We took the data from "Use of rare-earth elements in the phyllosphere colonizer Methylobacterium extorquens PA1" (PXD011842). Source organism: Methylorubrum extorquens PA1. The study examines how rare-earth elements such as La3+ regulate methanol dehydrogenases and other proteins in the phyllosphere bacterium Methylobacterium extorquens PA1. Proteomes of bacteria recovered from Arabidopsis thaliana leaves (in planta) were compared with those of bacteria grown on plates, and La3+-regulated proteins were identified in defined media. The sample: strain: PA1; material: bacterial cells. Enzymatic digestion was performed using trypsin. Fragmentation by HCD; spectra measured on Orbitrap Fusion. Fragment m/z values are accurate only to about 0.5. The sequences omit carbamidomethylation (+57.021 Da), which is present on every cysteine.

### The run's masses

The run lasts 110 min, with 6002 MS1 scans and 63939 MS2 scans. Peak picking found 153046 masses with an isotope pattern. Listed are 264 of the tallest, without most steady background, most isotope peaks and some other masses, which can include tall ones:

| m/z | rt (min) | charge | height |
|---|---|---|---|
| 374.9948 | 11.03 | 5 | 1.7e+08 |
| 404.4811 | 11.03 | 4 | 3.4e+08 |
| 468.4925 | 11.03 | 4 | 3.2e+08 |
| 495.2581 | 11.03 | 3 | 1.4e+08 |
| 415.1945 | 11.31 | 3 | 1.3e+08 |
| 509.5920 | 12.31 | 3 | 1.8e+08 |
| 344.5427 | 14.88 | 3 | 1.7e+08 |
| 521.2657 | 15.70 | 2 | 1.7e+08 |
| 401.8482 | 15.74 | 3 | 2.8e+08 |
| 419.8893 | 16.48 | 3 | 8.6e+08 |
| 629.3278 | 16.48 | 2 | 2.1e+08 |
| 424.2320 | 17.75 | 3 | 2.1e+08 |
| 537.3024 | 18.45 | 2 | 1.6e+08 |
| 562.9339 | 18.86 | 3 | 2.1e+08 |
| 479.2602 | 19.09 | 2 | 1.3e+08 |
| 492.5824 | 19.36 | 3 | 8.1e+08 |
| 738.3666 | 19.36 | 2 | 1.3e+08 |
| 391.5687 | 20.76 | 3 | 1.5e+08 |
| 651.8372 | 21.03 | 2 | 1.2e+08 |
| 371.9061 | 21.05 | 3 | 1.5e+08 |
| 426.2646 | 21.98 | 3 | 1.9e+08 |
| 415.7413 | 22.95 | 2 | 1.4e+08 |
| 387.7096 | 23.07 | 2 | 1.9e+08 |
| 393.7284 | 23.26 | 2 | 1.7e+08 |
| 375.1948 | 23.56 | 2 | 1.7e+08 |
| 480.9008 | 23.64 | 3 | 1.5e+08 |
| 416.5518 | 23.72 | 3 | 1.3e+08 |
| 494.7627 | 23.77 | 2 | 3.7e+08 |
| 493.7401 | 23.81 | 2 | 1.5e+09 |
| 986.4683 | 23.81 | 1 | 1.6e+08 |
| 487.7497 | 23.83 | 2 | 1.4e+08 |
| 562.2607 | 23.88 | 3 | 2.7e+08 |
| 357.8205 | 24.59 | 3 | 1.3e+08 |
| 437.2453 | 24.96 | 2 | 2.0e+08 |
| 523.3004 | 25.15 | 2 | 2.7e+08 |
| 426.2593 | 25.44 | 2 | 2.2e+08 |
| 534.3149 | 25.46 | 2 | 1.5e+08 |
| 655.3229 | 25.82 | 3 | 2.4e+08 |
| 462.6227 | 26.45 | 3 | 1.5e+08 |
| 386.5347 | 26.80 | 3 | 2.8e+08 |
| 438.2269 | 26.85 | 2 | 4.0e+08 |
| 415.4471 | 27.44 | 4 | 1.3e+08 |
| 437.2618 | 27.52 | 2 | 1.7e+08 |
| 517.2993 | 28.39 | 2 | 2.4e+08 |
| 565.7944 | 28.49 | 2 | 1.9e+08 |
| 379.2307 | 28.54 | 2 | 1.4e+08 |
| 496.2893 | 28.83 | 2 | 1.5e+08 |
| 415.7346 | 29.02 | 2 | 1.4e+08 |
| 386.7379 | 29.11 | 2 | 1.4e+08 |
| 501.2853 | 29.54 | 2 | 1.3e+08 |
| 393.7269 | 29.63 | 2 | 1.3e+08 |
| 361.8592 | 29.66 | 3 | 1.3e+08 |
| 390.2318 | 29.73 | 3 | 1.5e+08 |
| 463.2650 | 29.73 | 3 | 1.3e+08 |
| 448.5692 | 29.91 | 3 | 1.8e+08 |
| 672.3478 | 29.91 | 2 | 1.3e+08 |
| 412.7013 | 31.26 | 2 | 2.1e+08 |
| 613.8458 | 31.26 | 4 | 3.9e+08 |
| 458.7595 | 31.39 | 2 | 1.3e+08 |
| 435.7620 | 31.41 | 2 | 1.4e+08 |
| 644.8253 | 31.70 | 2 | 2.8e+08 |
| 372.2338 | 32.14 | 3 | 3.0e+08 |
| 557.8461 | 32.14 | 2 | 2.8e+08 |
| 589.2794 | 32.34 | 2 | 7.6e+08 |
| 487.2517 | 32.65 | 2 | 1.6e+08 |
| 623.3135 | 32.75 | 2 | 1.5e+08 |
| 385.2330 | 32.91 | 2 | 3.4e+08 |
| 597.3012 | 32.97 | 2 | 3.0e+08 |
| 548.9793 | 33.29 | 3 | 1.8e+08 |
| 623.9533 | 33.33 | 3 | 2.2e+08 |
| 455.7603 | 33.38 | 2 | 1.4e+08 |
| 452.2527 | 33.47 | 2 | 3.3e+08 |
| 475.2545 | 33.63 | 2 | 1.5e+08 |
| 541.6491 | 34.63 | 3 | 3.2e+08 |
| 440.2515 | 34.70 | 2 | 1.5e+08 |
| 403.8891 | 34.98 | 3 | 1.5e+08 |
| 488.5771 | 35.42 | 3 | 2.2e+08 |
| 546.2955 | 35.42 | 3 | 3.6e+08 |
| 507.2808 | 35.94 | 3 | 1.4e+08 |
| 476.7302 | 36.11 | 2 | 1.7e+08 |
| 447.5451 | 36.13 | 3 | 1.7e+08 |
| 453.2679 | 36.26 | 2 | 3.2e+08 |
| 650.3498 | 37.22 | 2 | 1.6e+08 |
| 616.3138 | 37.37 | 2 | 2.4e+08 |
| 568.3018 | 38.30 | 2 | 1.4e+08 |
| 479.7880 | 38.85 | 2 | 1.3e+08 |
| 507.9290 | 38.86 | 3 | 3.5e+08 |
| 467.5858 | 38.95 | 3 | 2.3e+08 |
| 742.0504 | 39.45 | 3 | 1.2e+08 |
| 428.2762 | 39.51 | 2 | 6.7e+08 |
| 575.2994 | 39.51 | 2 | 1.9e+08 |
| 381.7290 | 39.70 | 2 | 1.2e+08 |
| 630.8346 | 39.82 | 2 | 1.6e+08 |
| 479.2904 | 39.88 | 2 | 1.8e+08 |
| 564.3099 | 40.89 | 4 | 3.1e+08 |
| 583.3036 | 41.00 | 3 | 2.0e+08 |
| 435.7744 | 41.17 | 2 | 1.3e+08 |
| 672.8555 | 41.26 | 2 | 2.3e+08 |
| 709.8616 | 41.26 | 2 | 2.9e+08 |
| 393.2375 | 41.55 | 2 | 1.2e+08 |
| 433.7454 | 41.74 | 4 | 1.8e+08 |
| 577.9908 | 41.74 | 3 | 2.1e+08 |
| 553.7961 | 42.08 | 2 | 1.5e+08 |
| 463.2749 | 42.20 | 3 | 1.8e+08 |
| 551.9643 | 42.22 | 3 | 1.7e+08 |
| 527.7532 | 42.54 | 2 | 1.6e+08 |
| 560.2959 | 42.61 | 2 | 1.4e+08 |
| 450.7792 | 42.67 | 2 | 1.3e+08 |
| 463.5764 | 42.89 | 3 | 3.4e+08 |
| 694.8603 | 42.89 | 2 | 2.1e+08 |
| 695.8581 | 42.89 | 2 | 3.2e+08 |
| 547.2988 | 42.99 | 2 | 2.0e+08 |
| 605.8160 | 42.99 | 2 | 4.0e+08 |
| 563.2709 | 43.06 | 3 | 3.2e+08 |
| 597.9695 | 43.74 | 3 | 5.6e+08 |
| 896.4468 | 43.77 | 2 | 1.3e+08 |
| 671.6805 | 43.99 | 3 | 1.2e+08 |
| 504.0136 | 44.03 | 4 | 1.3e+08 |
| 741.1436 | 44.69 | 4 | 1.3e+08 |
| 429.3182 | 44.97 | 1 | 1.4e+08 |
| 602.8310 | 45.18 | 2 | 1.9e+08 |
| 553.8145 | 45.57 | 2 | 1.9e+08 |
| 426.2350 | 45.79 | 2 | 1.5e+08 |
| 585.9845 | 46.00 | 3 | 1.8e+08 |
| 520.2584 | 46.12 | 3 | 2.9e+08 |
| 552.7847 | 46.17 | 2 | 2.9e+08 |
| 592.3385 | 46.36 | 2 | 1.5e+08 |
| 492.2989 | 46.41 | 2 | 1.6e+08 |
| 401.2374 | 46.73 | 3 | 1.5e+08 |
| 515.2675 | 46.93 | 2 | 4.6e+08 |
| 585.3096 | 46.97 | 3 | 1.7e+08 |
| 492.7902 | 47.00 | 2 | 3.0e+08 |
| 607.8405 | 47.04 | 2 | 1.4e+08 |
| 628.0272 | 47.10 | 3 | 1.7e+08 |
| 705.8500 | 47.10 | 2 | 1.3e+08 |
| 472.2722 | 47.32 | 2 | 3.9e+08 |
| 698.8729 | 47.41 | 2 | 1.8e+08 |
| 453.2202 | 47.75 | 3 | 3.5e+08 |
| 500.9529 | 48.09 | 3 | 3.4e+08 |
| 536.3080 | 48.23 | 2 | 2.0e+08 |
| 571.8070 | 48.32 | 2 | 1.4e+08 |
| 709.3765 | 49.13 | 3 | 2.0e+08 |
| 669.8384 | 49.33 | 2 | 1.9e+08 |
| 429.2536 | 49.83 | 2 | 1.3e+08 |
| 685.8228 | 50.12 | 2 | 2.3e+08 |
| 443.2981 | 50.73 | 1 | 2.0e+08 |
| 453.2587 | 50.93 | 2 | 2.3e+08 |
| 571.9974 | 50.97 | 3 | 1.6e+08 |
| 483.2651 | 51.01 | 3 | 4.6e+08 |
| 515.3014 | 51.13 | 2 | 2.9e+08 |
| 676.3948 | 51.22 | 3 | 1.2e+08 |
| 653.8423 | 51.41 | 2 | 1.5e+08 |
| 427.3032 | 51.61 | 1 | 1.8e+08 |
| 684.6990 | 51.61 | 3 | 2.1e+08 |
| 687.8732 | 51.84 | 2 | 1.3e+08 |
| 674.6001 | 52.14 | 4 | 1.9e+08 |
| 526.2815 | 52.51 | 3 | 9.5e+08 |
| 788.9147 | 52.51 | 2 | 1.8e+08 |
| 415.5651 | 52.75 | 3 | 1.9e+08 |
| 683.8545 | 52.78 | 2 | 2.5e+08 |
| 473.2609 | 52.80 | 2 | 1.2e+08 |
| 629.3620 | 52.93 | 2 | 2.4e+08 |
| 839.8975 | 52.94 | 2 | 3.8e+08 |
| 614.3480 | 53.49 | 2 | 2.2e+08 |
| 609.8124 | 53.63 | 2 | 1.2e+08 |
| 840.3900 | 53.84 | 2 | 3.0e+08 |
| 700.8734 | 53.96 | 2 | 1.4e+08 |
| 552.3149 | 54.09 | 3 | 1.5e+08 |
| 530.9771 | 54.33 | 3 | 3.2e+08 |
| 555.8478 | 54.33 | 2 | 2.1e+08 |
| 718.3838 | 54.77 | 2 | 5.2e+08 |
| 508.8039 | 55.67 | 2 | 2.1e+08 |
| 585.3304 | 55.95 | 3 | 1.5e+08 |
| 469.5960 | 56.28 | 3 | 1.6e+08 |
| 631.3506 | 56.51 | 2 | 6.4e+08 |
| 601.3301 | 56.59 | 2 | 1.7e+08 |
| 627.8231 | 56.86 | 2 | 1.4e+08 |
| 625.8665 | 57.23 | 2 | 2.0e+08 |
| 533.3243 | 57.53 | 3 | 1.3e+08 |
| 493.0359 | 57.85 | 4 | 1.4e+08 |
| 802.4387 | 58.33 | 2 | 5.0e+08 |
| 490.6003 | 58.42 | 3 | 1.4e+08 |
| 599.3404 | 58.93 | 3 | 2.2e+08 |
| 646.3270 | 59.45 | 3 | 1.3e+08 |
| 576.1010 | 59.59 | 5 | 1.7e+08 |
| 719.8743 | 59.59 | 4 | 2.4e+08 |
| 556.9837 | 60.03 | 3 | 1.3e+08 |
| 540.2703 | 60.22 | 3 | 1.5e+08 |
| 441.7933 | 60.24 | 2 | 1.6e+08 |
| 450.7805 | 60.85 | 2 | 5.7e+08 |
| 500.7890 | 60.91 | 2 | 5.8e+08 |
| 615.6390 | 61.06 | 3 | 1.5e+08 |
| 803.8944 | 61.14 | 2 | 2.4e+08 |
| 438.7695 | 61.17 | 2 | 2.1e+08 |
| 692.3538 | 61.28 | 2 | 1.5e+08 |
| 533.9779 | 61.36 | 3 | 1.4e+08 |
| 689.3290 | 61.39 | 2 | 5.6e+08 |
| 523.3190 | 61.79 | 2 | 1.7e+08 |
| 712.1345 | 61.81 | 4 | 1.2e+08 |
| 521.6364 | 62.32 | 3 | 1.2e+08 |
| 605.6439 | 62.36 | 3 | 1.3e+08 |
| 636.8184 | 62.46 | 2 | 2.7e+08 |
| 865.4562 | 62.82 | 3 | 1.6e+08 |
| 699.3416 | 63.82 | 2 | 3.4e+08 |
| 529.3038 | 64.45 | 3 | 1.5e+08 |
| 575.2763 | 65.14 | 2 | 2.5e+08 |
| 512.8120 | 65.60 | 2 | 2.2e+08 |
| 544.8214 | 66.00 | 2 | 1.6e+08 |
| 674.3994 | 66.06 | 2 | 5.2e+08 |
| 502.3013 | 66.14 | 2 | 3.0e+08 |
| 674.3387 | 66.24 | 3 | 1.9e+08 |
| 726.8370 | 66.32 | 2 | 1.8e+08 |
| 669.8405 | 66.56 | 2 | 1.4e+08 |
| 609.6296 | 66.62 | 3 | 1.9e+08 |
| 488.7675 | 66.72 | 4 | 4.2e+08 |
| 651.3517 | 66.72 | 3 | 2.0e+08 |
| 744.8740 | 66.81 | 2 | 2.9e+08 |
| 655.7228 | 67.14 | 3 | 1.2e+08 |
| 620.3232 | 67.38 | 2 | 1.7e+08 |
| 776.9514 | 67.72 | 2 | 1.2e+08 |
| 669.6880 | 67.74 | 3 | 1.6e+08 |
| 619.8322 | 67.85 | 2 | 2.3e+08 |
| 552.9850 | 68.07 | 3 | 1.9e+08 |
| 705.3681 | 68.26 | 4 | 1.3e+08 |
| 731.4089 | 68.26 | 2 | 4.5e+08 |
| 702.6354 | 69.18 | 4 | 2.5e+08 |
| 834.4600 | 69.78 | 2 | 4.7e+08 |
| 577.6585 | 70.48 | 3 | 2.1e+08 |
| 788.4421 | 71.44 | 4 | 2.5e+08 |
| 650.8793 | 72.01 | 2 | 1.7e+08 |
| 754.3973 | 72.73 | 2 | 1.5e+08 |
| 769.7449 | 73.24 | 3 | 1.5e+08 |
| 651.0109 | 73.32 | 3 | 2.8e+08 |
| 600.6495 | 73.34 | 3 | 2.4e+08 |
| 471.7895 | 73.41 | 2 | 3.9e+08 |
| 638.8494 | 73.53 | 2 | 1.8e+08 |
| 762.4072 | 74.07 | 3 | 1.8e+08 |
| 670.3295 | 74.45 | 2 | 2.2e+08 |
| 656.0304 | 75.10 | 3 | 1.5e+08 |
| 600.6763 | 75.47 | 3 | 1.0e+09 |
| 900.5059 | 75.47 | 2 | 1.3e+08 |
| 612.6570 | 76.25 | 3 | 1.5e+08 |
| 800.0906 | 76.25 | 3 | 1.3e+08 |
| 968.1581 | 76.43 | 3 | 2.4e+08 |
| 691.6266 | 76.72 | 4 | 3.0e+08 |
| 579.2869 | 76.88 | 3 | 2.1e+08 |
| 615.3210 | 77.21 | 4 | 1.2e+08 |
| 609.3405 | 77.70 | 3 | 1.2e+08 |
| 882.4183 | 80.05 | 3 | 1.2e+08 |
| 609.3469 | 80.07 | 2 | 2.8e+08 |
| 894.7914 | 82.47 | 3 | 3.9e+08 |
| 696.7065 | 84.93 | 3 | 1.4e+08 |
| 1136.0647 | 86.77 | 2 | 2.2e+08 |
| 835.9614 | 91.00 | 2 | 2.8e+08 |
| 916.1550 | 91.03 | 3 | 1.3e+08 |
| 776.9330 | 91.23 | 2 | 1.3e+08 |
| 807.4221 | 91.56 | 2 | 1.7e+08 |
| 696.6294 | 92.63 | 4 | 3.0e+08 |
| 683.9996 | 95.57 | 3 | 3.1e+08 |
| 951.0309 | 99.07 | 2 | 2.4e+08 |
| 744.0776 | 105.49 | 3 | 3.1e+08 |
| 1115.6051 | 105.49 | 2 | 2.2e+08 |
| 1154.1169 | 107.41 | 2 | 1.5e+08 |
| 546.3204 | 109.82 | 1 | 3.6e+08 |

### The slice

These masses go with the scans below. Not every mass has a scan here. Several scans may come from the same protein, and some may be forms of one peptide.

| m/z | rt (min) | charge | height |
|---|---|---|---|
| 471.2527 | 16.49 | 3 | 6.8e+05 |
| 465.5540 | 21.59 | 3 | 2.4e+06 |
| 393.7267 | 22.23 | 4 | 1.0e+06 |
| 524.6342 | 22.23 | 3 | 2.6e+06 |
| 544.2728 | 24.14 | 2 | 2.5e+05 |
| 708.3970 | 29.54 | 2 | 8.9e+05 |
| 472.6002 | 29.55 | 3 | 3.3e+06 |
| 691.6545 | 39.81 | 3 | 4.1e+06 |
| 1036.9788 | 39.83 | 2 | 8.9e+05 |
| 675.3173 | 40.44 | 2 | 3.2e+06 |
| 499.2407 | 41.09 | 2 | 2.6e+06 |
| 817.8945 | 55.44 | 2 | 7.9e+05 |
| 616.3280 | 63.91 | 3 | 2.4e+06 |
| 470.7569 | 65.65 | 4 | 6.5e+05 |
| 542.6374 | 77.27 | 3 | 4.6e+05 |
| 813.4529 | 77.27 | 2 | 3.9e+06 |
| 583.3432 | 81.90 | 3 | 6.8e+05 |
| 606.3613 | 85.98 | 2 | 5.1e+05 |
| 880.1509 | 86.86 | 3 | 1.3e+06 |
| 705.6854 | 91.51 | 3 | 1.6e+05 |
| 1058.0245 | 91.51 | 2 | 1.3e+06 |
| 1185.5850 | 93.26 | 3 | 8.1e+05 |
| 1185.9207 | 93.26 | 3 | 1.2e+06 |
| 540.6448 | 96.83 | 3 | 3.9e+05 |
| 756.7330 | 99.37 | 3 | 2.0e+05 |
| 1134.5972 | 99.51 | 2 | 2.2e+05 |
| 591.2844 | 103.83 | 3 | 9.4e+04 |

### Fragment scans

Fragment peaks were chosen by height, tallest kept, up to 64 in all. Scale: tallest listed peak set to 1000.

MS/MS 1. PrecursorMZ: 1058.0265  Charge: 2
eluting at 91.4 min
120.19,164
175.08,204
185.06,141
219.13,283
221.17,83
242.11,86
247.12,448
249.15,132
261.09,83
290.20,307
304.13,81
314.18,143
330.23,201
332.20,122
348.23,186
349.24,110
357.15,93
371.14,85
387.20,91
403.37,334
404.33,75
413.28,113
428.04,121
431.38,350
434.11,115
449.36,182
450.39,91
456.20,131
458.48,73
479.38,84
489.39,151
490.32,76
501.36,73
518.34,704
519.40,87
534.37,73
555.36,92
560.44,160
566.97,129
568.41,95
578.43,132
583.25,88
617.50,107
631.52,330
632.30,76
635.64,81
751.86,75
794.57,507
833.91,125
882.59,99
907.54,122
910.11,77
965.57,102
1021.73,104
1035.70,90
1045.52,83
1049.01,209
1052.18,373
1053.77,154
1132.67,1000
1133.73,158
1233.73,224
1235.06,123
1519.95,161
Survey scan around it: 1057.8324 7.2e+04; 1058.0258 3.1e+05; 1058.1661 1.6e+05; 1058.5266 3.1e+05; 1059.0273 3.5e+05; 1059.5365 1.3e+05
Interpretation: VFTTFGNDTPQLYLDIDR
Certainty: confident
Other candidates: n/a
From: Efflux pump membrane transporter (BK022_01270, A0A1S1PAG3, Methylorubrum extorquens)
Peak annotations: y9 = 1132.67, y4 = 518.34, y6 = 794.57, b2 = 247.12, b4-H2O = 431.38, y3 = 403.37, y5 = 631.52, y2 = 290.20, a2 = 219.13, y10 = 1233.73, precursor-H2O^2 = 1049.01, y1 = 175.08, b3-H2O = 330.23, b3 = 348.23, b4 = 449.36, imm F = 120.19, y13 = 1519.95, y9+i = 1133.73, b5-H2O = 578.43, y9^2 = 566.97, y14^2 = 833.91, y7 = 907.54, y10^2 = 617.50, b9-H2O = 965.57, b8 = 882.59, a5 = 568.41, y8 = 1035.70, y4+i = 519.40, y3+i = 404.33, y4-NH3 = 501.36

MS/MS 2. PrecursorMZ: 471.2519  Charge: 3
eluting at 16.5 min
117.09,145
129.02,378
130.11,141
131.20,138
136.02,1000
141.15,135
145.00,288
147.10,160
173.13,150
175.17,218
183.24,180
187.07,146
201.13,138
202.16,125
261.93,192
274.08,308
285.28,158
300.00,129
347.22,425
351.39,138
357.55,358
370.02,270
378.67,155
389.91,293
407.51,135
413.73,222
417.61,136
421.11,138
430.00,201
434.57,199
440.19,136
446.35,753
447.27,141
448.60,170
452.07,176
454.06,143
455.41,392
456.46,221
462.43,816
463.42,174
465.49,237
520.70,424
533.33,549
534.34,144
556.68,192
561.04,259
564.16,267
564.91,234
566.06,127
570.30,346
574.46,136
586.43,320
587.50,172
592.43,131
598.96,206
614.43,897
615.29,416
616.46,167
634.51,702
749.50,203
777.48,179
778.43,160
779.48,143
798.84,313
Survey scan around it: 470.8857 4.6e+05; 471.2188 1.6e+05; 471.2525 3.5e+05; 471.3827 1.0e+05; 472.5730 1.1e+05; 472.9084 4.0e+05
Interpretation: not identified

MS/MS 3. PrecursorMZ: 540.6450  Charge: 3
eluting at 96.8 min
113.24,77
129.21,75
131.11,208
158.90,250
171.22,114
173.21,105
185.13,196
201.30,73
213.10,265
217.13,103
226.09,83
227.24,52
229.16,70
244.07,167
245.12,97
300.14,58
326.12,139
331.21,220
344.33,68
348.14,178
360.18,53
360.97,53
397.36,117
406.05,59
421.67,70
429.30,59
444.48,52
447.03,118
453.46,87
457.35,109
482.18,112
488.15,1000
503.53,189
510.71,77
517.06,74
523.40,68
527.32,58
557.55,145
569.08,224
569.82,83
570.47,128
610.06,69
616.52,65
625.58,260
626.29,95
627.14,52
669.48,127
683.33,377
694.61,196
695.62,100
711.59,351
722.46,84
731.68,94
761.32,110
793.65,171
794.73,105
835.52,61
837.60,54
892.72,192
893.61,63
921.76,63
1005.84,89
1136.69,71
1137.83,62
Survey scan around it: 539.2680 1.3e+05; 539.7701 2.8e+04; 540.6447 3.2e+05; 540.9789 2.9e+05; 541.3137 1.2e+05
Interpretation: ASPDLMLVVHLLSPK
Certainty: confident
Other candidates: n/a
From: Efflux pump membrane transporter (BK022_01270, A0A1S1PAG3, Methylorubrum extorquens)
Peak annotations: y13^3 = 488.15, y12^2 = 683.33, y11^2 = 625.58, y10^2 = 569.08, y3 = 331.21, y6 = 694.61, y8 = 892.72, y9^2 = 503.53, y6^2 = 348.14, y7 = 793.65, y5 = 557.55, y8^2 = 447.03, y7^2 = 397.36, y7+i = 794.73, y6+i = 695.62, y13^2 = 731.68, y9 = 1005.84, y1-H2O = 129.21, y10 = 1136.69, b10-H2O^2 = 523.40, y11-H2O^2 = 616.52, y8+i = 893.61, y10+i = 1137.83, y4 = 444.48

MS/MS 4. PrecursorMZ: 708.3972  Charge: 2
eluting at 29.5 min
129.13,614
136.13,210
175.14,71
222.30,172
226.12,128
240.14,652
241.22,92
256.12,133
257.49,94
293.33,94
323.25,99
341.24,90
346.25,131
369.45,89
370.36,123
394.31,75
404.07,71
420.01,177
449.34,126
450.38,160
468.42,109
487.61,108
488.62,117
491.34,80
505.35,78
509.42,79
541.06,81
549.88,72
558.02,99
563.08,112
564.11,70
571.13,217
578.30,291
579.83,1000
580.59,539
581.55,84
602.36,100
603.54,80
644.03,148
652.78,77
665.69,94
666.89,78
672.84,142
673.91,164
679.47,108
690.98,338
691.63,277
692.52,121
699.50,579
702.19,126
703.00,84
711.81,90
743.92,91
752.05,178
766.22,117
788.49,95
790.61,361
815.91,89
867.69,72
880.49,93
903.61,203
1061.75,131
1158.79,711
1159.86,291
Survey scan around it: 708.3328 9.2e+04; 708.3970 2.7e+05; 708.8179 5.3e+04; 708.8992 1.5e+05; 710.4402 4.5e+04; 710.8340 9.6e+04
Interpretation: EKPGTIVISTSQR
Certainty: confident
Other candidates: n/a
From: L,D-transpeptidase (KEC54_18330, A0AAX3WB33, Methylorubrum extorquens)
Peak annotations: y11^2 = 579.83, y11 = 1158.79, b2-H2O = 240.14, precursor-H2O^2 = 699.50, y7 = 790.61, y5 = 578.30, y11+i = 1159.86, y6 = 691.63, y8 = 903.61, b8^2 = 420.01, y12^2 = 644.03, y6^2 = 346.25, y10 = 1061.75, y6+i = 692.52, y4 = 491.34, b4-H2O = 394.31, y1 = 175.14

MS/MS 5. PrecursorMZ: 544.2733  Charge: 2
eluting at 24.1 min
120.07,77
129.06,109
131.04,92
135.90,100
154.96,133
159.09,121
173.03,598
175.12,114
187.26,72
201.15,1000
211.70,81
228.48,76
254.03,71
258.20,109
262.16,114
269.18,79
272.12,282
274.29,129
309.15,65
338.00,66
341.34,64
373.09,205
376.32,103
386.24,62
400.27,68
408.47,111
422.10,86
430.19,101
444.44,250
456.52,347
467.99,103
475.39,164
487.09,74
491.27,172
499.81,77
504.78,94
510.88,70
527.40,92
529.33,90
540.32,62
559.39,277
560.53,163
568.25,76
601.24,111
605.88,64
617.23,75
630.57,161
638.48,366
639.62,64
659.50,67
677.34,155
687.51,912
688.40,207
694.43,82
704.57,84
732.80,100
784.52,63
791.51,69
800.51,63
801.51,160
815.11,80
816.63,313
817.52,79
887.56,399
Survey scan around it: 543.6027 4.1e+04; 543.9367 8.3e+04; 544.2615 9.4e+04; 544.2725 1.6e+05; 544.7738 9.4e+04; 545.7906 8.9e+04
Interpretation: AEAEGADAVVR
Certainty: confident
Other candidates: n/a
From: Uncharacterized protein (KEC54_21515, A0AAX3WER1, Methylorubrum extorquens)
Peak annotations: b2 = 201.15, y7 = 687.51, a2 = 173.03, y9 = 887.56, y8 = 816.63, b3 = 272.12, y5 = 559.39, y4 = 444.44, y7+i = 688.40, y6 = 630.57, y2 = 274.29, y1 = 175.12, b6 = 529.33, y8+i = 817.52, b3-H2O = 254.03

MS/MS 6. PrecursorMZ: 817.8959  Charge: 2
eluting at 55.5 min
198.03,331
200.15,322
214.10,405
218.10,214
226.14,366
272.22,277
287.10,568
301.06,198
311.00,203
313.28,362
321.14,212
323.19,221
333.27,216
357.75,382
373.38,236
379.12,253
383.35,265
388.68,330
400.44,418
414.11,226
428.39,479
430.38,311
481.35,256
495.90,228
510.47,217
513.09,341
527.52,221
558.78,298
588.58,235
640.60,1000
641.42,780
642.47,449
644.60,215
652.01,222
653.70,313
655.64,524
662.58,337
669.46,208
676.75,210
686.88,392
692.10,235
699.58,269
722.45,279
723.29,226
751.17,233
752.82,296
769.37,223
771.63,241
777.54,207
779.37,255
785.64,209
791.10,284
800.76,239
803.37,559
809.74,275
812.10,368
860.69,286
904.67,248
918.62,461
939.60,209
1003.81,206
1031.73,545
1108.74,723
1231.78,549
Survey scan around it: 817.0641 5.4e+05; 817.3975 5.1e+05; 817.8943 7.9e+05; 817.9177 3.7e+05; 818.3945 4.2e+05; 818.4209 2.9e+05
Interpretation: GCSVSIIDTNADNIR
Certainty: leaning
Other candidates: n/a
From: Potassium:proton antiporter (CPA2 family) (kefB, A0A2N9AHD1, Methylorubrum extorquens), if the peptide is right
Peak annotations: b3-H2O = 287.10, y7 = 803.37, y11 = 1231.78, y9 = 1031.73, y8 = 918.62, b2-H2O = 200.15, b7-H2O = 699.58, y5 = 588.58, b2 = 218.10

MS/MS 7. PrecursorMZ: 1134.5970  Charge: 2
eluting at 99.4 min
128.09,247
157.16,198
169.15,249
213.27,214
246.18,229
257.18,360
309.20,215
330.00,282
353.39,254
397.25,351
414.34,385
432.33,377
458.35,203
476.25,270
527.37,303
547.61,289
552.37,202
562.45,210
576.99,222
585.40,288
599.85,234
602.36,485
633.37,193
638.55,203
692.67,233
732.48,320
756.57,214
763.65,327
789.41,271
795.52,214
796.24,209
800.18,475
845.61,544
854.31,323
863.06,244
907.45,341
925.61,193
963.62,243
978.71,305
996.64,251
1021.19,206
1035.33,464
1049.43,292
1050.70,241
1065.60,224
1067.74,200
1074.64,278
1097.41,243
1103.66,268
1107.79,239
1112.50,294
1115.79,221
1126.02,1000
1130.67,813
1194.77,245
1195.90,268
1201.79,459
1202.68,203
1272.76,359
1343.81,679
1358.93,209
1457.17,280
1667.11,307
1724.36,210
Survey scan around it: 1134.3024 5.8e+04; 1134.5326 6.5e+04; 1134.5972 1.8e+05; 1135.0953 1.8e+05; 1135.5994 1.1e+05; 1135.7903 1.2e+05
Interpretation: QSSEIGPLLAAAGEVIGQANQSK
Certainty: confident
Other candidates: n/a
From: Efflux pump membrane transporter (BK022_01270, A0A1S1PAG3, Methylorubrum extorquens)
Peak annotations: precursor-H2O^2 = 1126.02, y11 = 1130.67, y14 = 1343.81, y8 = 845.61, b6 = 602.36, y12 = 1201.79, b4-H2O = 414.34, b4 = 432.33, y13 = 1272.76, y7 = 732.48, y17 = 1667.11, b10-H2O = 978.71, b5-H2O = 527.37, y5 = 547.61, b6-NH3 = 585.40, y4 = 476.25, b13 = 1195.90, b10 = 996.64, b11-NH3 = 1050.70, b8-NH3 = 795.52, y12+i = 1202.68, y4-H2O = 458.35, b11 = 1067.74, b9 = 925.61

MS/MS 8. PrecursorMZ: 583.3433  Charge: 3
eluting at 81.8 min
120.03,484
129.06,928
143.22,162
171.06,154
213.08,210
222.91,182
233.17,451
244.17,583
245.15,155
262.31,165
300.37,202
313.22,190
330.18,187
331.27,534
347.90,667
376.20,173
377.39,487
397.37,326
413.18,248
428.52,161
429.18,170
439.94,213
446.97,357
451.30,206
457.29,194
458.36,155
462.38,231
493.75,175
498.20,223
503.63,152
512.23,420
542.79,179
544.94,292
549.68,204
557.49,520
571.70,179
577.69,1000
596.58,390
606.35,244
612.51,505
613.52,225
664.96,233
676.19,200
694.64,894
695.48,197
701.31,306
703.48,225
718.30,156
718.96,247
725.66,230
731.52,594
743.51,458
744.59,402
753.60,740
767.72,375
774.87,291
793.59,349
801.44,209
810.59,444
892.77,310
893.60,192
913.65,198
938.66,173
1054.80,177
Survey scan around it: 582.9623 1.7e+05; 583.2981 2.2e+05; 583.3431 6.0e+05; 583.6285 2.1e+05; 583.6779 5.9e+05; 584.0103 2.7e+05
Relative to scan 3, the neutral mass is about 128.09 Da heavier. The peaks in common include scan 3's y6, y6^2, y7, y7^2, y8, y8^2, y9^2 and y13^2.
Interpretation: KASPDLMLVVHLLSPK
Certainty: confident
Other candidates: n/a
From: Efflux pump membrane transporter (BK022_01270, A0A1S1PAG3, Methylorubrum extorquens)
Peak annotations: precursor-H2O^3 = 577.69, y6 = 694.64, y6^2 = 347.90, y13^2 = 731.52, y2 = 244.17, y3 = 331.27, y5 = 557.49, b6 = 612.51, b7 = 743.51, y15^2 = 810.59, b11^2 = 596.58, y8^2 = 446.97, y7 = 793.59, y7^2 = 397.37, y8 = 892.77, b6+i = 613.52, b15^2 or y15-H2O^2 = 801.44, y6+i = 695.48, y8+i = 893.60, y4^2 = 222.91, b10 = 1054.80, b9-NH3 = 938.66, b8^2 = 429.18, y9^2 = 503.63

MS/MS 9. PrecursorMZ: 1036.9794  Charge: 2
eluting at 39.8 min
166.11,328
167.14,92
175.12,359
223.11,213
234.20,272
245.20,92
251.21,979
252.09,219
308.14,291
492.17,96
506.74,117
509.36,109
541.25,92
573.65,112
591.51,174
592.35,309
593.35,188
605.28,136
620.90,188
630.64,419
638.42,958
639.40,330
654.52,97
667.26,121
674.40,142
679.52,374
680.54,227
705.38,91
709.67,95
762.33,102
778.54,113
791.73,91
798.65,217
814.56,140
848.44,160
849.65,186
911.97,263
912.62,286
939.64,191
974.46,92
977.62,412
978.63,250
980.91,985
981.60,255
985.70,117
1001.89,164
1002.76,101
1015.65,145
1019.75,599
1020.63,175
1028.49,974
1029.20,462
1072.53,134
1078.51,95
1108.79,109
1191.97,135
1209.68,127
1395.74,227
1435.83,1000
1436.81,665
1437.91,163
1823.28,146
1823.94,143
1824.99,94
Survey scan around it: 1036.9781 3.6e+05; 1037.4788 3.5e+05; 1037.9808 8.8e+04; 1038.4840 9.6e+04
Interpretation: IHGSNEPETMGAAVSSGCIR
Certainty: confident
Other candidates: n/a
From: L,D-transpeptidase (KEC54_18330, A0AAX3WB33, Methylorubrum extorquens)
Peak annotations: y14 = 1435.83, y19^2 = 980.91, b2 = 251.21, b6 = 638.42, y14+i = 1436.81, y10 = 977.62, y6 = 679.52, y1 = 175.12, b6+i = 639.40, y5 = 592.35, b3 = 308.14, y18^2 = 911.97, y10+i = 978.63, a2 = 223.11, y8 = 849.65, y12^2 = 605.28, y12 = 1209.68, y7 = 778.54, y11 = 1108.79, b5 = 509.36, b5-NH3 = 492.17, b10-H2O = 1078.51

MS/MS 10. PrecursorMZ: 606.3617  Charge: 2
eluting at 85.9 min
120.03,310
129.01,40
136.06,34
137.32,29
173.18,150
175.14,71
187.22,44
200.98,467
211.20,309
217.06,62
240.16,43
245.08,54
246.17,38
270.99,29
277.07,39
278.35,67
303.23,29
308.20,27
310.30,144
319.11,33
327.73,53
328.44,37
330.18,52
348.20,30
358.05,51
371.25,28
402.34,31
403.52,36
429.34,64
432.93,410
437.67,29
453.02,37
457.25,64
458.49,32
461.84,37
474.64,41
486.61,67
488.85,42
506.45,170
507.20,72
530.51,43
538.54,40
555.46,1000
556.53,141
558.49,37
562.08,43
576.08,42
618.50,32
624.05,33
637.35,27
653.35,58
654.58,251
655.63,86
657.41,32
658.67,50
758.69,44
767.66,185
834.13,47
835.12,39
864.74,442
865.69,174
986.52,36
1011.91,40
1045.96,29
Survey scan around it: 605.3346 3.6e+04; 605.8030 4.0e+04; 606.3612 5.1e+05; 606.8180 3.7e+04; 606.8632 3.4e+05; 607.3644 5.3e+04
Interpretation: AEFPLVPVLAR
Certainty: confident
Other candidates: n/a
From: Potassium:proton antiporter (CPA2 family) (kefB, A0A2N9AHD1, Methylorubrum extorquens)
Peak annotations: y5 = 555.46, b2 = 200.98, y8 = 864.74, y8^2 = 432.93, imm F = 120.03, y6 = 654.58, y7 = 767.66, y8+i = 865.69, y9^2 = 506.45, a2 = 173.18, y5+i = 556.53, y6+i = 655.63, y1 = 175.14, b3-H2O = 330.18, b5 = 558.49, b6 = 657.41, b3 = 348.20

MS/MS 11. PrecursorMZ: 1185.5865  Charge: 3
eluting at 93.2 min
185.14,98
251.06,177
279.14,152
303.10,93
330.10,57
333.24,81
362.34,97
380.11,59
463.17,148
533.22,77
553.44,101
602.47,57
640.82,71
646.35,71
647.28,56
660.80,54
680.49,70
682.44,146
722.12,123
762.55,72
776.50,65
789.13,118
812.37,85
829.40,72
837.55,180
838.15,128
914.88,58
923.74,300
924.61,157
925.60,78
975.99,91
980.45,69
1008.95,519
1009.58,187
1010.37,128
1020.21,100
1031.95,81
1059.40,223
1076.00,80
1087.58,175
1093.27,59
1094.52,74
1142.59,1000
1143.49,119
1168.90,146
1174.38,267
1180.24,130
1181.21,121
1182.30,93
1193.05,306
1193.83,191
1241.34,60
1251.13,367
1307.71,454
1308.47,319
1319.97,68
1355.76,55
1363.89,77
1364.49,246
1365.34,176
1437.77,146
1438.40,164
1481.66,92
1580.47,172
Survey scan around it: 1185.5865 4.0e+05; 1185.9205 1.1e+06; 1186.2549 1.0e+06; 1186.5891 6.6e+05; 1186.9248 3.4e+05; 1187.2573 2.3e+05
Interpretation: DYTTNSFLNDTPAVGIGAFQRPGTNALEAAESVK
Certainty: fairly confident
Other candidates: n/a
From: Efflux pump membrane transporter (BK022_01270, A0A1S1PAG3, Methylorubrum extorquens)
Peak annotations: y23^2 = 1142.59, y20^2 = 1008.95, y24^2 = 1193.05, y18^2 = 923.74, y31^3 = 1059.40, a2 = 251.06, b2 = 279.14, b4-H2O = 463.17, b6 = 682.44, y14^2 = 722.12, b7-NH3 = 812.37, y3 = 333.24, y27^2 = 1363.89, y5 = 533.22, y19^2 = 980.45, b25^2 = 1319.97, y25-H2O^2 = 1241.34, b3 = 380.11

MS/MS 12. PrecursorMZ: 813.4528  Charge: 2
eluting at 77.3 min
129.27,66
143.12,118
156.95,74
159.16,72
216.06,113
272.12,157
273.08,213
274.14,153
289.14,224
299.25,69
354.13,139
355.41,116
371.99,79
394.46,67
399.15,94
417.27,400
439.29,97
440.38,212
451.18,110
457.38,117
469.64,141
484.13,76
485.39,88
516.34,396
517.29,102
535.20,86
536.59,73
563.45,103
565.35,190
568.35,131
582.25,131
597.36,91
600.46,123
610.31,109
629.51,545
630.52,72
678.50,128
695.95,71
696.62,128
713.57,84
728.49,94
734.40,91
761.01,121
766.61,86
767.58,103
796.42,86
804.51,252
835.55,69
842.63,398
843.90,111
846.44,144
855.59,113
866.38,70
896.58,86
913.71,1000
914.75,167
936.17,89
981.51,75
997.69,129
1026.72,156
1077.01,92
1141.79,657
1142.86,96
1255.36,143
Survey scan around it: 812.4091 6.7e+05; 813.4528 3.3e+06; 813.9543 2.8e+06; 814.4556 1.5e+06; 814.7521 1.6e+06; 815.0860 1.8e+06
Interpretation: VGTNLDIANVLVQNR
Certainty: confident
Other candidates: n/a
From: Efflux pump membrane transporter (BK022_01270, A0A1S1PAG3, Methylorubrum extorquens)
Peak annotations: y8 = 913.71, y10 = 1141.79, y5 = 629.51, y3 = 417.27, y7 = 842.63, y4 = 516.34, precursor-H2O^2 = 804.51, y8+i = 914.75, y9 = 1026.72, b10 = 997.69, b6 = 600.46, a5 or y8^2 = 457.38, b4-NH3 = 355.41, b8-NH3 = 767.58, y4+i = 517.29, y10+i = 1142.86, y6 = 728.49, b5 = 485.39, y8-NH3 = 896.58, b8-H2O = 766.61, b7 = 713.57, y5+i = 630.52, a2 = 129.27

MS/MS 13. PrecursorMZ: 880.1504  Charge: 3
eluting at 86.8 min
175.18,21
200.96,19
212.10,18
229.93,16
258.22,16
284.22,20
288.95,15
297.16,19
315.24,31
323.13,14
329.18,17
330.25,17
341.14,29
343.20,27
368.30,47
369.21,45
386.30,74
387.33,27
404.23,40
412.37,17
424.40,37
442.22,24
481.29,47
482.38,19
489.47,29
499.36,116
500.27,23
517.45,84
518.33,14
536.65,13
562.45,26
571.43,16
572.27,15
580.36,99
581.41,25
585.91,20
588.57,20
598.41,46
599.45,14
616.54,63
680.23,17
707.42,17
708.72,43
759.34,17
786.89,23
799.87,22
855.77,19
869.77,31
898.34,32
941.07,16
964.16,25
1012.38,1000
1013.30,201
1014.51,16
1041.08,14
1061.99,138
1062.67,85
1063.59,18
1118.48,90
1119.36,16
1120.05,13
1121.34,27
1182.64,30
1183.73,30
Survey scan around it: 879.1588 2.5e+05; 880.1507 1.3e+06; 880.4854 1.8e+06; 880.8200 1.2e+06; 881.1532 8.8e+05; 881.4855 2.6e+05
Interpretation: SSTGALVPMGTLASIRDIAGPQIVQR
Certainty: fairly confident
Other candidates: n/a
From: Efflux pump membrane transporter (BK022_01270, A0A1S1PAG3, Methylorubrum extorquens)
Peak annotations: y19^2 = 1012.38, y20^2 = 1061.99, b6-H2O = 499.36, y16^3 = 580.36, y21^2 = 1118.48, b22^2 = 1062.67, b6 = 517.45, b5-H2O = 386.30, b7 = 616.54, b7-H2O = 598.41, b5 = 404.23, y17^2 = 898.34, y16^2 = 869.77, b4-H2O = 315.24, y23^2 = 1182.64, a6 = 489.47, b5-H2O+i = 387.33, b6-H2O+i = 500.27, b6+i = 518.33, b7-H2O+i = 599.45

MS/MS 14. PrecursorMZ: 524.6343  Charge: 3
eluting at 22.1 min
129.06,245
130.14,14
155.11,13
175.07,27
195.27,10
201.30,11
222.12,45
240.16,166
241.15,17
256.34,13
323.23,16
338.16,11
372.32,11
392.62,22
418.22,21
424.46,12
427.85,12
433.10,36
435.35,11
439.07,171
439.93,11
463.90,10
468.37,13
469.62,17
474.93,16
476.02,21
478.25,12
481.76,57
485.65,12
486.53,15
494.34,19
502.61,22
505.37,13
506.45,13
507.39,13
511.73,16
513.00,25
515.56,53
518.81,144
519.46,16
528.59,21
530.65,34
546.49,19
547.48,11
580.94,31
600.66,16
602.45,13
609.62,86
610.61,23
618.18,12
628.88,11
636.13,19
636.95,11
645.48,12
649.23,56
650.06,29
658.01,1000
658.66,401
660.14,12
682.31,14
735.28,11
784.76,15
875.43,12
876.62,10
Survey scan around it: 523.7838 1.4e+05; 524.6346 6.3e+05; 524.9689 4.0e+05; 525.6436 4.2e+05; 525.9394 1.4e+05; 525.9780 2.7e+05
Interpretation: EKPGTIVISTSQRR
Certainty: confident
Other candidates: n/a
From: L,D-transpeptidase (KEC54_18330, A0AAX3WB33, Methylorubrum extorquens)
Peak annotations: y12^2 = 658.01, y12^3 = 439.07, b2-H2O = 240.16, precursor-H2O^3 = 518.81, y11^2 = 609.62, y13^3 = 481.76, y9^2 = 530.65, y10^2 = 580.94, y1 = 175.07

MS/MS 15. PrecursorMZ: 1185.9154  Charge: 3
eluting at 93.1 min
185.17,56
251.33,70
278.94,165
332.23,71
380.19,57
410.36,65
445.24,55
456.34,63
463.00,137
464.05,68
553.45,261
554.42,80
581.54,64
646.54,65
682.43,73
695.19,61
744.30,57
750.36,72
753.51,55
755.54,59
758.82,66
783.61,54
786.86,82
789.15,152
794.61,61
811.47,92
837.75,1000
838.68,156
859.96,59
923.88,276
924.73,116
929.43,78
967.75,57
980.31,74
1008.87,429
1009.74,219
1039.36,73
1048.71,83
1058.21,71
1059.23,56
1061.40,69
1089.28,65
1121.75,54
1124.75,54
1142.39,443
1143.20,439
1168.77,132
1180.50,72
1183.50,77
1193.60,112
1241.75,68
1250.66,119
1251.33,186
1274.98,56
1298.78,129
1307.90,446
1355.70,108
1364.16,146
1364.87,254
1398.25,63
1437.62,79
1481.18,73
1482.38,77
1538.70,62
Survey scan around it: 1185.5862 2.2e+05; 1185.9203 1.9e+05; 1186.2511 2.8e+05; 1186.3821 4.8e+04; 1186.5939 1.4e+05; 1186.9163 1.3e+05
Relative to scan 11, this peptide measures about 0.99 Da heavier. Recurring here: scan 11's b2, b3, b6, y18^2, y20^2, y23^2 and y27^2.
Interpretation: DYTTNSFLNDTPAVGIGAFQRPGTN[Deamidated]ALEAAESVK
Certainty: tentative
Other candidates: DYTTNSFLNDTPAVGIGAFQ[Deamidated]RPGTNALEAAESVK [doubtful]
These differ only in where the modification sits.
From: Efflux pump membrane transporter (BK022_01270, A0A1S1PAG3, Methylorubrum extorquens), if the peptide is right
Peak annotations, assuming the first: y26^2 = 1307.90, y23^2 = 1142.39, y20^2 = 1008.87, y18^2 = 923.88, b2 = 278.94, y27^2 = 1364.16, b4-H2O or b8-H2O^2 = 463.00, y26-H2O^2 = 1298.78, y25^2 = 1250.66, y24^2 = 1193.60, b7-H2O = 811.47, y15^2 = 786.86, y28^2 = 1437.62, b22^2 = 1183.50, b9-NH3 = 1039.36, y29^2 = 1481.18, b6 = 682.43, y25-H2O^2 = 1241.75, y16^2 = 859.96, b3 = 380.19, y4-NH3 = 445.24

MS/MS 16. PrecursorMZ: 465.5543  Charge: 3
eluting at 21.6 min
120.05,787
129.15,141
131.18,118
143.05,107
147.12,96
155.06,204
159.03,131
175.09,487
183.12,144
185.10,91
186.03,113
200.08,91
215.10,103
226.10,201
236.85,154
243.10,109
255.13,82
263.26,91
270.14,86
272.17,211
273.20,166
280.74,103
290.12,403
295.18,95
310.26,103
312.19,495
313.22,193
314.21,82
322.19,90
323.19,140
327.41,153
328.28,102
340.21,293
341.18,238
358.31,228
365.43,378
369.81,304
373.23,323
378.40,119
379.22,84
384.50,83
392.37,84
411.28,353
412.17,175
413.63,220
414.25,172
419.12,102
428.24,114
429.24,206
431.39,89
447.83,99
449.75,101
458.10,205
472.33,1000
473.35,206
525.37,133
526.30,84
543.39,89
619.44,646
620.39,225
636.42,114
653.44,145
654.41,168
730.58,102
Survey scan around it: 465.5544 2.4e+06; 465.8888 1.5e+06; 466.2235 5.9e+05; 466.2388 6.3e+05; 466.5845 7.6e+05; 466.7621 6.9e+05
Interpretation: no reliable match

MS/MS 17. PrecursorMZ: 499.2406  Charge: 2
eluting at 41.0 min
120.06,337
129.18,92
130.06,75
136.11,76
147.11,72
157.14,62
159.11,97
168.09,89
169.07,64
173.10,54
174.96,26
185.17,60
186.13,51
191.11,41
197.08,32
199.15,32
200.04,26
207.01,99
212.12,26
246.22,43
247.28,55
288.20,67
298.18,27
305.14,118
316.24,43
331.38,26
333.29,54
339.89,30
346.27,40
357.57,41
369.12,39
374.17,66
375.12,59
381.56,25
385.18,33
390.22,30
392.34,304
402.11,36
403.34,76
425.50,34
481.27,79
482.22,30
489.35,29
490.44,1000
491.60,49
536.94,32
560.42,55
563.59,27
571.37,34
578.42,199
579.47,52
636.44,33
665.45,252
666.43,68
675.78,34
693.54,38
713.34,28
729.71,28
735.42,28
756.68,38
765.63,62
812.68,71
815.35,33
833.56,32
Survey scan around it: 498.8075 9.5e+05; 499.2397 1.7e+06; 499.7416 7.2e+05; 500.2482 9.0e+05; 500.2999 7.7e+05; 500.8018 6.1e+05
Interpretation: QGFSWSGTK
Certainty: confident
Other candidates: n/a
From: L,D-transpeptidase (KEC54_18330, A0AAX3WB33, Methylorubrum extorquens)
Peak annotations: precursor-H2O^2 = 490.44, imm F = 120.06, y4 = 392.34, y6 = 665.45, y5 = 578.42, y3 or a3 = 305.14, imm W = 159.11, y1-H2O = 129.18, b2-H2O = 168.09, b4-NH3 = 403.34, y1 = 147.11, y6+i = 666.43, y5-H2O = 560.42, y5+i = 579.47, b3-NH3 = 316.24, b6 = 693.54, b8-H2O = 833.56

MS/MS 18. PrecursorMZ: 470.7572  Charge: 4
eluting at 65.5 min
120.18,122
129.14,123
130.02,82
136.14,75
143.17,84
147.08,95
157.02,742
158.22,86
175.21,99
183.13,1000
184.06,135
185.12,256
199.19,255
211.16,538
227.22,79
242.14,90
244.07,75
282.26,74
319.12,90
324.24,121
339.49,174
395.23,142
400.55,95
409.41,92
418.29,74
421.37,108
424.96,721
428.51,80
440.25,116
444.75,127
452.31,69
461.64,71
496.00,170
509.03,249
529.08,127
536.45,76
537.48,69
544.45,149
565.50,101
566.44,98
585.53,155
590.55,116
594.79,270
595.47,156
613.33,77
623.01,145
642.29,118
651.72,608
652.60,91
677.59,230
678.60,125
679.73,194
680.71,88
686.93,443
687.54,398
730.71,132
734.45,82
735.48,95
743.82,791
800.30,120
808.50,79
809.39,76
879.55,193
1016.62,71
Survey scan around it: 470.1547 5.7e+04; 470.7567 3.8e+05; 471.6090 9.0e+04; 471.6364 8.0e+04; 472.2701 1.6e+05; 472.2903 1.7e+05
Interpretation: AIPIIALTAHAMSGDRDK
Certainty: confident
Other candidates: n/a
From: Response regulator (BK022_05360, A0A1S1PBS8, Methylorubrum extorquens)
Peak annotations: y14^2 = 743.82, a2 = 157.02, y12^2 = 651.72, y13^2 = 686.93, y11^2 = 594.79, b2 = 185.12, y9^2 = 509.03, y8 = 879.55, y10^2 = 544.45, b4 = 395.23, y1-H2O = 129.14, y15^2 = 800.30, y8^2 = 440.25, y5 = 590.55, y1 = 147.08, y7 = 808.50, y2-H2O = 244.07, y3 = 418.29, b3 = 282.26, y9 = 1016.62

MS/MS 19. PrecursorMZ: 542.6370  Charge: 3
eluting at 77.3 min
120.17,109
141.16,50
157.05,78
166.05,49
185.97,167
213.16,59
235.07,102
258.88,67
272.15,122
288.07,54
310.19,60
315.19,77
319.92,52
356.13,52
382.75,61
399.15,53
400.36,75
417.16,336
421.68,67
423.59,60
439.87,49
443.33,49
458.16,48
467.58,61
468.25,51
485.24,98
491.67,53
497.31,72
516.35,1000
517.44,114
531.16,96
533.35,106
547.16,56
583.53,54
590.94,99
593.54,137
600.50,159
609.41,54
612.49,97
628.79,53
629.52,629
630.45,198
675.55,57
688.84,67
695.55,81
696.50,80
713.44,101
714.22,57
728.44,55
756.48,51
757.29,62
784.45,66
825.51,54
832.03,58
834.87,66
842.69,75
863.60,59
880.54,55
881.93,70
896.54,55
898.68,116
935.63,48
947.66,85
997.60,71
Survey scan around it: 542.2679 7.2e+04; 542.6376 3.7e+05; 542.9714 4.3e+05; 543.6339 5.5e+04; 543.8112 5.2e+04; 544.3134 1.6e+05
Same neutral mass as scan 12, in a different charge state and at about the same time. Shared peaks include that scan's b6, b7, b10, y3, y4, y5, y6 and y7.
Interpretation: VGTNLDIANVLVQNR
Certainty: confident
Other candidates: n/a
From: Efflux pump membrane transporter (BK022_01270, A0A1S1PAG3, Methylorubrum extorquens)
Peak annotations: y4 = 516.35, y5 = 629.52, y3 = 417.16, y5+i = 630.45, b6 = 600.50, y2-NH3 = 272.15, b9 = 898.68, y4+i = 517.44, b7 = 713.44, b5 = 485.24, y5-NH3 = 612.49, y7 = 842.69, b10 = 997.60, b8 = 784.45, y6 = 728.44, b9-H2O = 880.54

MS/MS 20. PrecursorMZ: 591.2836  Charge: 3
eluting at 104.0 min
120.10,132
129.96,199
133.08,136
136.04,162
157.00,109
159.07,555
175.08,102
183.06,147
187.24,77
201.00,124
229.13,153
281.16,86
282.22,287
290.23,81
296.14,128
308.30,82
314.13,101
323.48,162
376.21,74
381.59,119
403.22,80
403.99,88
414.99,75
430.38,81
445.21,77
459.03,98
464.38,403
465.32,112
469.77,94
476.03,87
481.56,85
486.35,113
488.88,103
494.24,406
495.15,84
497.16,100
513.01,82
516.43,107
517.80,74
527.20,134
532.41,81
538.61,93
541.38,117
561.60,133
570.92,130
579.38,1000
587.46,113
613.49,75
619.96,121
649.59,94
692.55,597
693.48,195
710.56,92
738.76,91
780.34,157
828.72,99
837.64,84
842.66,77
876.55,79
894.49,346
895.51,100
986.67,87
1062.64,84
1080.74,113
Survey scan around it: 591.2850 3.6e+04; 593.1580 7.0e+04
Interpretation: HGLWPMDGWLDAFAR
Certainty: confident
Other candidates: n/a
From: Glycosyltransferase (KEC54_06955, A0AAX3WIR6, Methylorubrum extorquens)
Peak annotations: y5 = 579.38, y6 = 692.55, imm W = 159.07, b4 = 494.24, y4 = 464.38, b8 = 894.49, y6+i = 693.48, imm F = 120.10, b5^2 = 296.14, y4+i = 465.32, y1 = 175.08, b8+i = 895.51, b4+i = 495.15, b3 = 308.30, b3-H2O or y5^2 = 290.23, b8-H2O = 876.55, y3-NH3 = 376.21

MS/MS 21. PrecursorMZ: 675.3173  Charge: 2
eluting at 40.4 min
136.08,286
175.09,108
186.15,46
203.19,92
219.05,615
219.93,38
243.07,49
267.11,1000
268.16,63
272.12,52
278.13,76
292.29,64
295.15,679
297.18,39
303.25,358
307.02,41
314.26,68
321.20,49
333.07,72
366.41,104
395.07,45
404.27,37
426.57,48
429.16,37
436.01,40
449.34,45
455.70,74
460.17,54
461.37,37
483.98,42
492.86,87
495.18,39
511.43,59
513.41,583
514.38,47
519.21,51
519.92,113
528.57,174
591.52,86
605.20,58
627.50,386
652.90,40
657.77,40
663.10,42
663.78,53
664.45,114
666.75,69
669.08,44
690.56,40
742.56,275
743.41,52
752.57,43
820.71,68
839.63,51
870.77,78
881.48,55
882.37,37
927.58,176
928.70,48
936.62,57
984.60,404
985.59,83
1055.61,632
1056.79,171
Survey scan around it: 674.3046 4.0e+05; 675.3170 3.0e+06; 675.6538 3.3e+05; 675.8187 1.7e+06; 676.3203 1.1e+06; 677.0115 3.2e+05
Interpretation: YMAGGQDNPLGAR
Certainty: confident
Other candidates: n/a
From: L,D-transpeptidase (KEC54_18330, A0AAX3WB33, Methylorubrum extorquens)
Peak annotations: a2 = 267.11, b2 = 295.15, y11 = 1055.61, y5 = 513.41, y10 = 984.60, y6 = 627.50, y3 = 303.25, y7 = 742.56, y9 = 927.58, y11^2 = 528.57, y11+i = 1056.79, y1 = 175.09, b3 = 366.41, y10^2 = 492.86, y10+i = 985.59, y6^2 = 314.26, y7+i = 743.41, y9+i = 928.70, y5+i = 514.38

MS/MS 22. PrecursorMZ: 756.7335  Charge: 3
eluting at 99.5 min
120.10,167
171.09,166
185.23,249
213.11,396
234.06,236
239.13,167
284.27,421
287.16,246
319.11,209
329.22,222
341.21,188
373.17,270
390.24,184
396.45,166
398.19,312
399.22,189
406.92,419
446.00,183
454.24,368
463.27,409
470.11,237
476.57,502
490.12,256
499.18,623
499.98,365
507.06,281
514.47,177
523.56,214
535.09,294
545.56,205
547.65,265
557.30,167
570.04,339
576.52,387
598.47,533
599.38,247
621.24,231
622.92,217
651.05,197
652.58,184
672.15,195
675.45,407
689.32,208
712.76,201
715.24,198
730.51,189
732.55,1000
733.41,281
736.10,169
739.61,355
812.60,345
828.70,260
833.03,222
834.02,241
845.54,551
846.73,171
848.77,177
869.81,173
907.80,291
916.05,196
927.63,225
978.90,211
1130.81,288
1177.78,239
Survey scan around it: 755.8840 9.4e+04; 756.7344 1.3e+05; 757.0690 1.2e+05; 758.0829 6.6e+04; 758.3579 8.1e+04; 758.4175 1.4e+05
Same neutral mass as scan 7, in a different charge state and at about the same time. The peaks in common include that scan's y4, y5, y7, y8 and y11.
Interpretation: QSSEIGPLLAAAGEVIGQANQSK
Certainty: confident
Other candidates: n/a
From: Efflux pump membrane transporter (BK022_01270, A0A1S1PAG3, Methylorubrum extorquens)
Peak annotations: y7 = 732.55, b10^2 = 499.18, y8 = 845.54, b13^2 = 598.47, y4 = 476.57, y6 = 675.45, b8 = 812.60, b12^2 = 570.04, y11 = 1130.81, y7+i = 733.41, y5 = 547.65, y17^2 = 834.02, b13-H2O = 1177.78, y9-NH3 = 927.63, b5 = 545.56, b15^2 = 712.76, y8+i = 846.73

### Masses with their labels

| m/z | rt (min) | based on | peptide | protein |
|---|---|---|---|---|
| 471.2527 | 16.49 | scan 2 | unlabelled | - |
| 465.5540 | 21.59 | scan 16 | unlabelled | - |
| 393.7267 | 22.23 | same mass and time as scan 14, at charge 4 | EKPGTIVISTSQRR | L,D-transpeptidase (A0AAX3WB33) |
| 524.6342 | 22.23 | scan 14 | EKPGTIVISTSQRR | L,D-transpeptidase (A0AAX3WB33) |
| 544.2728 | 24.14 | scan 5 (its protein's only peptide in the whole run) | AEAEGADAVVR | Uncharacterized protein (A0AAX3WER1) (rests on one peptide) |
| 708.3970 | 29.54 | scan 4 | EKPGTIVISTSQR | L,D-transpeptidase (A0AAX3WB33) |
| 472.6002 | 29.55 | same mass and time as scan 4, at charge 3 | EKPGTIVISTSQR | L,D-transpeptidase (A0AAX3WB33) |
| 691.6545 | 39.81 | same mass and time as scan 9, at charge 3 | IHGSNEPETMGAAVSSGCIR | L,D-transpeptidase (A0AAX3WB33) |
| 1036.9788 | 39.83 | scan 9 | IHGSNEPETMGAAVSSGCIR | L,D-transpeptidase (A0AAX3WB33) |
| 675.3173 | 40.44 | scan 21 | YMAGGQDNPLGAR | L,D-transpeptidase (A0AAX3WB33) |
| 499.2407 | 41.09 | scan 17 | QGFSWSGTK | L,D-transpeptidase (A0AAX3WB33) |
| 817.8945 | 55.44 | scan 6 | GCSVSIIDTNADNIR (uncertain) | kefB, if the peptide is right |
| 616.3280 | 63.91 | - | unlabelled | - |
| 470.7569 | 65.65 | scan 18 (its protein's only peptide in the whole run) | AIPIIALTAHAMSGDRDK | Response regulator (A0A1S1PBS8) (rests on one peptide) |
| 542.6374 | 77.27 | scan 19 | VGTNLDIANVLVQNR | Efflux pump membrane transporter (A0A1S1PAG3) |
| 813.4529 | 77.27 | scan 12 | VGTNLDIANVLVQNR | Efflux pump membrane transporter (A0A1S1PAG3) |
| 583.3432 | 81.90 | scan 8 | KASPDLMLVVHLLSPK | Efflux pump membrane transporter (A0A1S1PAG3) |
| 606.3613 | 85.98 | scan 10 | AEFPLVPVLAR | kefB |
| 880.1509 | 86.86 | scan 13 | SSTGALVPMGTLASIRDIAGPQIVQR | Efflux pump membrane transporter (A0A1S1PAG3) |
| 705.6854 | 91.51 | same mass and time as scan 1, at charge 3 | VFTTFGNDTPQLYLDIDR | Efflux pump membrane transporter (A0A1S1PAG3) |
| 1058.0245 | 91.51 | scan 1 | VFTTFGNDTPQLYLDIDR | Efflux pump membrane transporter (A0A1S1PAG3) |
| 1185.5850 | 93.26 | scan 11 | DYTTNSFLNDTPAVGIGAFQRPGTNALEAAESVK | Efflux pump membrane transporter (A0A1S1PAG3) |
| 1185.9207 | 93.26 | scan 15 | DYTTNSFLNDTPAVGIGAFQRPGTN[Deamidated]ALEAAESVK (uncertain) | Efflux pump membrane transporter (A0A1S1PAG3), if the peptide is right |
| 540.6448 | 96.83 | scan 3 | ASPDLMLVVHLLSPK | Efflux pump membrane transporter (A0A1S1PAG3) |
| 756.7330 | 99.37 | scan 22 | QSSEIGPLLAAAGEVIGQANQSK | Efflux pump membrane transporter (A0A1S1PAG3) |
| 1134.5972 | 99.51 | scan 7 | QSSEIGPLLAAAGEVIGQANQSK | Efflux pump membrane transporter (A0A1S1PAG3) |
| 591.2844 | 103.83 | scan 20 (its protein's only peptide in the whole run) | HGLWPMDGWLDAFAR | Glycosyltransferase (A0AAX3WIR6) (rests on one peptide) |

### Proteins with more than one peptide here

- Scans 1, 3, 7, 8, 11, 12, 13, 19 and 22: 7 peptides of Efflux pump membrane transporter (BK022_01270, A0A1S1PAG3, Methylorubrum extorquens). These scans cover residues 98-112, 133-148, 276-309, 697-719, 724-741 and 801-826 of its 1069 residues. Scan 15 may belong here too.
- Scans 4, 9, 14, 17 and 21: 5 peptides of L,D-transpeptidase (KEC54_18330, A0AAX3WB33, Methylorubrum extorquens). These scans cover residues 66-79, 99-107, 134-146 and 157-176 of its 199 residues.